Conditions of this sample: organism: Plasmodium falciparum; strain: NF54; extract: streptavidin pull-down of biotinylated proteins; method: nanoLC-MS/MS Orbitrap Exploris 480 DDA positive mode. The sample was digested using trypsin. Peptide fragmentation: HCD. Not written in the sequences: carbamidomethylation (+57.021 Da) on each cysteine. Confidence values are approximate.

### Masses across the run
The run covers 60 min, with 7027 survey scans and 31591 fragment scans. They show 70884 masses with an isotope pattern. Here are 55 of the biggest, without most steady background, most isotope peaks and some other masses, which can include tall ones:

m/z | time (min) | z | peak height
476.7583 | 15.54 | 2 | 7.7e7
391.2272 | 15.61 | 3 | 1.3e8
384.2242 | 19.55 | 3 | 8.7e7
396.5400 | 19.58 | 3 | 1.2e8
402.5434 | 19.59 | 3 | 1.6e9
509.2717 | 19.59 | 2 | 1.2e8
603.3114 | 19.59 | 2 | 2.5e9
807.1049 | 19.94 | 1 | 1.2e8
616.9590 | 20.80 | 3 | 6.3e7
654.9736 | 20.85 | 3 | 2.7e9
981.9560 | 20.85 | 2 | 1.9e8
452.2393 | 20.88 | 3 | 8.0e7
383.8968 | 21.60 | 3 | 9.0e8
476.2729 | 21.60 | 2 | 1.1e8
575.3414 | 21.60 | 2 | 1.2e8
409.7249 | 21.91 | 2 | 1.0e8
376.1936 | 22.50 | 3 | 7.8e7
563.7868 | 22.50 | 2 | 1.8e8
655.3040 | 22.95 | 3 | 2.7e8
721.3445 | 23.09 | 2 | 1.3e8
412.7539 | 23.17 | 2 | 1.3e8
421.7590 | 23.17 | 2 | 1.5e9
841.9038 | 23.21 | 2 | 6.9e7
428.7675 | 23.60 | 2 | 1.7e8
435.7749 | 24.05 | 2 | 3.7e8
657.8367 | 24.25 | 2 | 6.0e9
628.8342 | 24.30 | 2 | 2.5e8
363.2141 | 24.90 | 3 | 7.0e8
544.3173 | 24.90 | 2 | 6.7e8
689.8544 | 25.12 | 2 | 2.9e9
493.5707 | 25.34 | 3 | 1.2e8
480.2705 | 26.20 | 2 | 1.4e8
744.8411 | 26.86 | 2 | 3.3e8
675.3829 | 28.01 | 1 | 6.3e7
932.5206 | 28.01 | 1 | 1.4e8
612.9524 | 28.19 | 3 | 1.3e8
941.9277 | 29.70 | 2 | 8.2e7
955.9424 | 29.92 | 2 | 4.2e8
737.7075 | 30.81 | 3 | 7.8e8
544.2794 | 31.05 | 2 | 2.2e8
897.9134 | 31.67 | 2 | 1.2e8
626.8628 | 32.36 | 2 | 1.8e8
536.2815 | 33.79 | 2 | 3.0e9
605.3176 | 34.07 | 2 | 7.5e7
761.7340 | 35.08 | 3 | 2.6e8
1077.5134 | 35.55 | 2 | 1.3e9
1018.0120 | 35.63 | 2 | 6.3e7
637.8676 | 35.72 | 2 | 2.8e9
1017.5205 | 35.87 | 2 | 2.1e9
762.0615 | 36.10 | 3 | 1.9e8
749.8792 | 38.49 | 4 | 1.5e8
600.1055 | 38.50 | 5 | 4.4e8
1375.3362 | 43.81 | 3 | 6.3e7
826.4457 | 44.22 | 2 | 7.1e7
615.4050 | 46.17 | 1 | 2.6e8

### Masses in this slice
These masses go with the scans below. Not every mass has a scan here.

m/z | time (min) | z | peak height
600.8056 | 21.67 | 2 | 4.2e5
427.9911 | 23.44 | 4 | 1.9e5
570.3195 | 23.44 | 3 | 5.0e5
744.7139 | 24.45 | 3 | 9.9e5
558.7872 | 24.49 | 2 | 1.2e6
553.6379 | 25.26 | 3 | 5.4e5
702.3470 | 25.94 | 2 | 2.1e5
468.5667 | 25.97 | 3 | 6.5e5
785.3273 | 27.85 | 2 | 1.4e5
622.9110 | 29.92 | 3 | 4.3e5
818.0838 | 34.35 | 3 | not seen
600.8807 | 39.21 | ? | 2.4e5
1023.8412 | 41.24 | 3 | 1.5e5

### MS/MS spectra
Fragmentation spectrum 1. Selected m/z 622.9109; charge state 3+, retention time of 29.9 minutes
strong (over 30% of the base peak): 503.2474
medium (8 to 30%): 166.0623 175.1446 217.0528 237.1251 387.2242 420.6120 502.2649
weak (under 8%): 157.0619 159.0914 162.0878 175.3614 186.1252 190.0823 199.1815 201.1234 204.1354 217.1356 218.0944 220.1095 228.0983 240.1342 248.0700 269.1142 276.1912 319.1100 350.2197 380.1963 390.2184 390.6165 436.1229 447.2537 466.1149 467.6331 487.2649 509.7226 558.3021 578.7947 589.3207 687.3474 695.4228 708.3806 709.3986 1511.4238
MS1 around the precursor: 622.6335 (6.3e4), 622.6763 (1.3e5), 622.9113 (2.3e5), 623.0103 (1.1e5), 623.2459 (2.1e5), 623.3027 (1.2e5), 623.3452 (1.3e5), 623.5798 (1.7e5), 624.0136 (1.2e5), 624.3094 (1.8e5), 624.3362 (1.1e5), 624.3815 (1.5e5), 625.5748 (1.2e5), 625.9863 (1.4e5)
Candidate peptides: no confident match

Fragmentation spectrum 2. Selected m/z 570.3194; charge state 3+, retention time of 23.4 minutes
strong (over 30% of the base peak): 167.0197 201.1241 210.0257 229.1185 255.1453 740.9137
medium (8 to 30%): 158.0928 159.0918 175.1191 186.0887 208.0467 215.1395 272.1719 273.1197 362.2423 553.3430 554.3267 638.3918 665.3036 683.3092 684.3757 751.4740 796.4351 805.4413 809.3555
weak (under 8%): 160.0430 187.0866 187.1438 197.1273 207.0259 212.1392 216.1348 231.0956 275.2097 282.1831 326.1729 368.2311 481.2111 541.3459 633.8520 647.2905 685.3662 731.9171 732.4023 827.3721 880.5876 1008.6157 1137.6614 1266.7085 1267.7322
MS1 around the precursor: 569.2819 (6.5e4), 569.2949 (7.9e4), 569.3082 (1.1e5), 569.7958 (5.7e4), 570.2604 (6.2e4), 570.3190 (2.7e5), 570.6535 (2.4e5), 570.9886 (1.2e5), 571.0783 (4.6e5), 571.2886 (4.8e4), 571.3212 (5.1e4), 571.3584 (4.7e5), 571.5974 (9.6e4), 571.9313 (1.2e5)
Candidate peptides: {"VELTEEEKLYISKK": 0.99}
Identified fragments: 275.2097 = y2+; 362.2423 = y3+; 638.3918 = y5+; 751.4740 = y6+; 1008.6157 = y8+; 1137.6614 = y9+; 1266.7085 = y10+; 633.8520 = y10++; 684.3757 = y11++; 740.9137 = y12++; 805.4413 = y13++; 229.1185 = b2+; 731.9171 = y12-H2O++; 732.4023 = y12-NH3++; 796.4351 = y13-H2O++; 201.1241 = a2+

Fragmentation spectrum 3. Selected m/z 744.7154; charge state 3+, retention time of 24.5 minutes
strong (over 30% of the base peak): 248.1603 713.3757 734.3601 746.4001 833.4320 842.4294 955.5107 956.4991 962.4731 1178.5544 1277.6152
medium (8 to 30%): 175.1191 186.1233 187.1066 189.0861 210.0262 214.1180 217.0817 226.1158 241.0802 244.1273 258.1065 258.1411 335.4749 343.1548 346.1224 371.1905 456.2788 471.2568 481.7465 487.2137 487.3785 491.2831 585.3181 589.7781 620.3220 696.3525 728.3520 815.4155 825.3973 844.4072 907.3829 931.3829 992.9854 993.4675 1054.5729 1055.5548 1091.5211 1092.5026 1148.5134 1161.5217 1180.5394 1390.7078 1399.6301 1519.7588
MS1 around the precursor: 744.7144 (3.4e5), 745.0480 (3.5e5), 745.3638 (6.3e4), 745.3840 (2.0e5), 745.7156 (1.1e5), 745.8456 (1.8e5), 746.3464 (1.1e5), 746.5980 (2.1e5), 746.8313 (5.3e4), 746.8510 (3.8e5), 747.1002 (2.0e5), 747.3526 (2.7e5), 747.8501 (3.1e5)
Candidate peptides: {"KDVIEQEIVSEEVNEKDTK": 0.99}
Identified fragments: 248.1603 = y2+; 491.2831 = y4+; 620.3220 = y5+; 734.3601 = y6+; 833.4320 = y7+; 962.4731 = y8+; 481.7465 = y8++; 1091.5211 = y9+; 1178.5544 = y10+; 589.7781 = y10++; 1277.6152 = y11+; 1390.7078 = y12+; 1519.7588 = y13+; 244.1273 = b2+; 456.2788 = b4+; 585.3181 = b5+; 713.3757 = b6+; 842.4294 = b7+; 955.5107 = b8+; 1054.5729 = b9+; 992.9854 = b17++; 815.4155 = y7-H2O+; 1161.5217 = y10-NH3+; 226.1158 = b2-H2O+; 696.3525 = b6-NH3+; 825.3973 = b7-NH3+; 186.1233 = int(VN-CO); 187.1066 = int(VS); 189.0861 = int(SE-CO); 214.1180 = int(VN); 217.0817 = int(SE); 258.1065 = int(EQ); 346.1224 = int(SEE); 371.1905 = int(IEQ); 471.2568 = int(VNEK); 487.2137 = int(NEKD)

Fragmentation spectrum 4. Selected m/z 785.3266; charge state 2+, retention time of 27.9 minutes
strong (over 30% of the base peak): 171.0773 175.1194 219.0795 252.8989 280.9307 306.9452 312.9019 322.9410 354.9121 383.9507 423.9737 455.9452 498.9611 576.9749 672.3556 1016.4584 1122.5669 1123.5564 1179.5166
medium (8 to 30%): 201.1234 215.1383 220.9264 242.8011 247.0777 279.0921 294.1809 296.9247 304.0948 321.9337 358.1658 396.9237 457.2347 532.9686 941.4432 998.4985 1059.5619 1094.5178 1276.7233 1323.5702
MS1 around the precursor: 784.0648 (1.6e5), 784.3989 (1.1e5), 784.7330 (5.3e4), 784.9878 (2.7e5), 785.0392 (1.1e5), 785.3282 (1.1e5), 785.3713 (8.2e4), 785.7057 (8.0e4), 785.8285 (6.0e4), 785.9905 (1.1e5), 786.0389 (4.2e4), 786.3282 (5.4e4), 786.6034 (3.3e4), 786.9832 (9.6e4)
Candidate peptides: {"DMGSYDYDAYELK": 0.90}
Identified fragments: 1016.4584 = y8+; 1179.5166 = y9+; 1323.5702 = y11+; 247.0777 = b2+; 304.0948 = b3+; 219.0795 = a2+

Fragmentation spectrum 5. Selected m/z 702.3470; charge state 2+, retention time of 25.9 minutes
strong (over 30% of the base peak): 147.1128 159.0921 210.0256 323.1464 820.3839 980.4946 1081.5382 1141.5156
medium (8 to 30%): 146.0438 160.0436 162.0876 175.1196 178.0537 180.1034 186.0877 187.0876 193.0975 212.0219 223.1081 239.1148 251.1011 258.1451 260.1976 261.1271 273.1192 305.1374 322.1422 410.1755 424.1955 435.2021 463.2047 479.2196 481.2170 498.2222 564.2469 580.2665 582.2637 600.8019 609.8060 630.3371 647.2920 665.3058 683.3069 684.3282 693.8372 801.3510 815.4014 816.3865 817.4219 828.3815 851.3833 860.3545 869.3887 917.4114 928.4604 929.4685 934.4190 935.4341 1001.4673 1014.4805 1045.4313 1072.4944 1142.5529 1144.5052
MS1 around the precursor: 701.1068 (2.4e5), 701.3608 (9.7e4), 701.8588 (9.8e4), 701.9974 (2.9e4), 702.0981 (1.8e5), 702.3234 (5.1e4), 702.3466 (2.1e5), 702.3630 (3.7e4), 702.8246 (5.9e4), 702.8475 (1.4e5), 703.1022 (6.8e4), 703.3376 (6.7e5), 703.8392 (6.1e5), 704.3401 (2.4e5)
Candidate peptides: {"NAHTYDVEDVLK": 0.99}
Identified fragments: 147.1128 = y1+; 260.1976 = y2+; 817.4219 = y7+; 980.4946 = y8+; 1081.5382 = y9+; 609.8060 = y10++; 186.0877 = b2+; 323.1464 = b3+; 424.1955 = b4+; 801.3510 = b7+; 1045.4313 = b9+; 1144.5052 = b10+; 600.8019 = y10-H2O++; 305.1374 = b3-H2O+; 693.8372 = p-NH3++

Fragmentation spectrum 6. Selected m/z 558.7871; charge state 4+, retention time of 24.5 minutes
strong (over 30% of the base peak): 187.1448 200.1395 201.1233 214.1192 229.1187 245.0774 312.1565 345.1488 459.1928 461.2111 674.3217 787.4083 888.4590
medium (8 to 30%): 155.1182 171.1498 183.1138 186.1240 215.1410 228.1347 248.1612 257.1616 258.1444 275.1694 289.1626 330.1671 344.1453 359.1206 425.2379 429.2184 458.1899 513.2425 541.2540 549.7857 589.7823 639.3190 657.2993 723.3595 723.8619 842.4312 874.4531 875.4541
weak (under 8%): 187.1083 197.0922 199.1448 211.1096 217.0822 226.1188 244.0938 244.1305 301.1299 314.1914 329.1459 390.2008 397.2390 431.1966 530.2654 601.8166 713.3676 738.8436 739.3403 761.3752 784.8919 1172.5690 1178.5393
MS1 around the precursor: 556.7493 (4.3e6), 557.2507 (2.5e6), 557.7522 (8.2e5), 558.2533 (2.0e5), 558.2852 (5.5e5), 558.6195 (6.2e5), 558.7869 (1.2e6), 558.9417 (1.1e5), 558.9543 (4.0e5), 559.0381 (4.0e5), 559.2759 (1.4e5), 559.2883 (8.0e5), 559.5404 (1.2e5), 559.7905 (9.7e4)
The same neutral mass as scan 3, at another charge and at about the same time. The peaks in common include that scan's b2+, b7+, y2+ and y10++.
Candidate peptides: {"KDVIEQEIVSEEVNEKDTK": 0.90}
Identified fragments: 248.1612 = y2+; 589.7823 = y10++; 639.3190 = y11++; 244.1305 = b2+; 842.4312 = b7+; 226.1188 = b2-H2O+

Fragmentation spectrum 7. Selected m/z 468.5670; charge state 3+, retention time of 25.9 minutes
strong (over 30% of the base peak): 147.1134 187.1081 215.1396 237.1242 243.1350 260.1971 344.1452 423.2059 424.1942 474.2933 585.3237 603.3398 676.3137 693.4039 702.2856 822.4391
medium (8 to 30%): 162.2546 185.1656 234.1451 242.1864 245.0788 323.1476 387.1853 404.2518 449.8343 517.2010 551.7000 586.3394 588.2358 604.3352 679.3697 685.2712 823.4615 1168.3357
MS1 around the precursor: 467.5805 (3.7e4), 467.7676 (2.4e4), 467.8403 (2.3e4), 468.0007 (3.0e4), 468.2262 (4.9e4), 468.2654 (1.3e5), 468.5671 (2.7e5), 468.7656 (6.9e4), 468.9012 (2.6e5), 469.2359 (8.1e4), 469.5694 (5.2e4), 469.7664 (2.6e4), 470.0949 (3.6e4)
The same neutral mass as scan 5, in a different charge state and at about the same time. The peaks in common include scan 5's b3+, b4+, y1+ and y2+.
Candidate peptides: {"NAHTYDVEDVLK": 0.99}
Identified fragments: 147.1134 = y1+; 260.1971 = y2+; 474.2933 = y4+; 603.3398 = y5+; 323.1476 = b3+; 424.1942 = b4+; 702.2856 = b6+; 242.1864 = y2-H2O+; 585.3237 = y5-H2O+; 344.1452 = int(DVE)

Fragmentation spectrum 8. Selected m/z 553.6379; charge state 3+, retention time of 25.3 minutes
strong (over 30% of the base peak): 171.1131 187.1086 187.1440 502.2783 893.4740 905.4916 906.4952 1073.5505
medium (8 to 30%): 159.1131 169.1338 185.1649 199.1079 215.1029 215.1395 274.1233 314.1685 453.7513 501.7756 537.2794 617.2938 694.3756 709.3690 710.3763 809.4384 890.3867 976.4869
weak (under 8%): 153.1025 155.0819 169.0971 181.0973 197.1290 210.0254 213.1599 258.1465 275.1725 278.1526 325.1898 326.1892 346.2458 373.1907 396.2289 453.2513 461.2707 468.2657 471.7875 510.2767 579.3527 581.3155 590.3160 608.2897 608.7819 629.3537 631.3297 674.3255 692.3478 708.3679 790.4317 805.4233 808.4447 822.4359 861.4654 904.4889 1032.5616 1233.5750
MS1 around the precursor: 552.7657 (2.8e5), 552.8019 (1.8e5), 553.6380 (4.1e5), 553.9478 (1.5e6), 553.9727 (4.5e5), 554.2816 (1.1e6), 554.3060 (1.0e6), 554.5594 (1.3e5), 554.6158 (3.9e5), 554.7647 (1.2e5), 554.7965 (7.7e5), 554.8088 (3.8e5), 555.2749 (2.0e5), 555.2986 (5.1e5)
Candidate peptides: {"SVTNPKDLELTNSIK": 0.90}
Identified fragments: 461.2707 = y4+; 1032.5616 = y9+; 629.3537 = y11++; 187.1086 = b2+; 169.0971 = b2-H2O+; 159.1131 = a2+
Probably co-isolated: DVVICPDASLEDAKK/3 at m/z 553.95, with 215.1029 = b2+; 314.1685 = b3+; 346.2458 = y3+; 590.3160 = y5+; 790.4317 = y7+; 861.4654 = y8+; 1073.5505 = y10+; 1233.5750 = y11+

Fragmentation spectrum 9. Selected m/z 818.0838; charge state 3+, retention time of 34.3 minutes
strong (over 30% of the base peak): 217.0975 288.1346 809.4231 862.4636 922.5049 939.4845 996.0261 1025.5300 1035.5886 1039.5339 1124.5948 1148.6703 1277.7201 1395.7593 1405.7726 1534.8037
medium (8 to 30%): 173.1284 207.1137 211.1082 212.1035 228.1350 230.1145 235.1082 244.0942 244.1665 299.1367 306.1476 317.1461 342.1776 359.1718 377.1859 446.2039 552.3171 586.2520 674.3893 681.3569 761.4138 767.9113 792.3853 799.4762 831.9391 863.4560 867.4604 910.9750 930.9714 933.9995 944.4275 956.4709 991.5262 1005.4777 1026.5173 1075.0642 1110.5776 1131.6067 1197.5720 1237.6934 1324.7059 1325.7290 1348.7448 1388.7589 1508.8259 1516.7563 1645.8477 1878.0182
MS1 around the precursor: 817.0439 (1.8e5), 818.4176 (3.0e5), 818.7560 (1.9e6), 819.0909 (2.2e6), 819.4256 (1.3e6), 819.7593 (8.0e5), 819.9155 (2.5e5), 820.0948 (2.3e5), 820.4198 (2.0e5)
Candidate peptides: {"INNEDPNFIASIVYTSGTSGKPK": 0.99}
Identified fragments: 244.1665 = y2+; 674.3893 = y7+; 761.4138 = y8+; 862.4636 = y9+; 1025.5300 = y10+; 1124.5948 = y11+; 1237.6934 = y12+; 1324.7059 = y13+; 1395.7593 = y14+; 1508.8259 = y15+; 933.9995 = y18++; 991.5262 = y19++; 228.1350 = b2+; 342.1776 = b3+; 586.2520 = b5+; 944.4275 = b8+; 211.1082 = b2-NH3+; 1197.5720 = b11-H2O+; 359.1718 = int(PNF)
Probably co-isolated: FSAASIGSAQEGAELLLQENYKK/3 at m/z 818.76, with 235.1082 = b2+; 306.1476 = b3+; 377.1859 = b4+; 552.3171 = y4+; 681.3569 = y5+; 809.4231 = y6+; 922.5049 = y7+; 1035.5886 = y8+; 1148.6703 = y9+; 1277.7201 = y10+; 1348.7448 = y11+; 1405.7726 = y12+; 1645.8477 = b17+

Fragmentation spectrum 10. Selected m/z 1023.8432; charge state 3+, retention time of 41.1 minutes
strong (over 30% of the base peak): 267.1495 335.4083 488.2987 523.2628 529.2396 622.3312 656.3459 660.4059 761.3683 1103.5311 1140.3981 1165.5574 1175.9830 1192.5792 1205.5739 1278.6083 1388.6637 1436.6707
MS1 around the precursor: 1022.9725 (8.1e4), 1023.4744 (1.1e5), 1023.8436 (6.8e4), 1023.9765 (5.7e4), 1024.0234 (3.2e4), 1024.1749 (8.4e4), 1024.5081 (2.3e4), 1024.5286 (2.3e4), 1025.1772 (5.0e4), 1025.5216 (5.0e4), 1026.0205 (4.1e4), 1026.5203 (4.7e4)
Candidate peptides: {"KITAFVPGDGCLNFIDENDEVLVSGFGR": 0.60}
Identified fragments: 523.2628 = y5+; 622.3312 = y6+; 1192.5792 = y11+; 1436.6707 = y13+; 1205.5739 = y22++; 660.4059 = b6+

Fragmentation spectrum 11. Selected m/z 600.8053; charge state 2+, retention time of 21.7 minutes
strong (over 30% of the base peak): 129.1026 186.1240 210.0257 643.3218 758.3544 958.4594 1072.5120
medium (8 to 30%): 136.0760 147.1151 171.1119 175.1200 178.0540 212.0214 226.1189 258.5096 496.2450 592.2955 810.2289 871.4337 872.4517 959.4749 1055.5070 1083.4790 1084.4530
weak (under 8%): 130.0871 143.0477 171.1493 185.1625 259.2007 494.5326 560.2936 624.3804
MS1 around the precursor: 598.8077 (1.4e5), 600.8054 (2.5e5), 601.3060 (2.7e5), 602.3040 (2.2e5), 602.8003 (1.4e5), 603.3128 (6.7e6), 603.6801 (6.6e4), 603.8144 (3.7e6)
Candidate peptides: {"KNSIDFSYAR": 0.99}
Identified fragments: 175.1200 = y1+; 496.2450 = y4+; 643.3218 = y5+; 758.3544 = y6+; 871.4337 = y7+; 958.4594 = y8+; 1072.5120 = y9+; 226.1189 = b2-NH3+; 592.2955 = p-NH3++; 136.0760 = immonium Y

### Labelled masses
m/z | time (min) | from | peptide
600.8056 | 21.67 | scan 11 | KNSIDFSYAR
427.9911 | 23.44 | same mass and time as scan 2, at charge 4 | VELTEEEKLYISKK
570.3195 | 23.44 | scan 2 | VELTEEEKLYISKK
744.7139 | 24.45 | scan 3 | KDVIEQEIVSEEVNEKDTK
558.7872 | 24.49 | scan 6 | KDVIEQEIVSEEVNEKDTK
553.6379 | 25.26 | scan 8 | SVTNPKDLELTNSIK
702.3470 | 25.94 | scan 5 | NAHTYDVEDVLK
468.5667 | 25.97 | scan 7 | NAHTYDVEDVLK
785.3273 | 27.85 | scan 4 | DMGSYDYDAYELK
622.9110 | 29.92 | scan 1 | unassigned
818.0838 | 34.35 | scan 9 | INNEDPNFIASIVYTSGTSGKPK
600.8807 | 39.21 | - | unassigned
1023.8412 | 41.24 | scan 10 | KITAFVPGDGCLNFIDENDEVLVSGFGR (uncertain)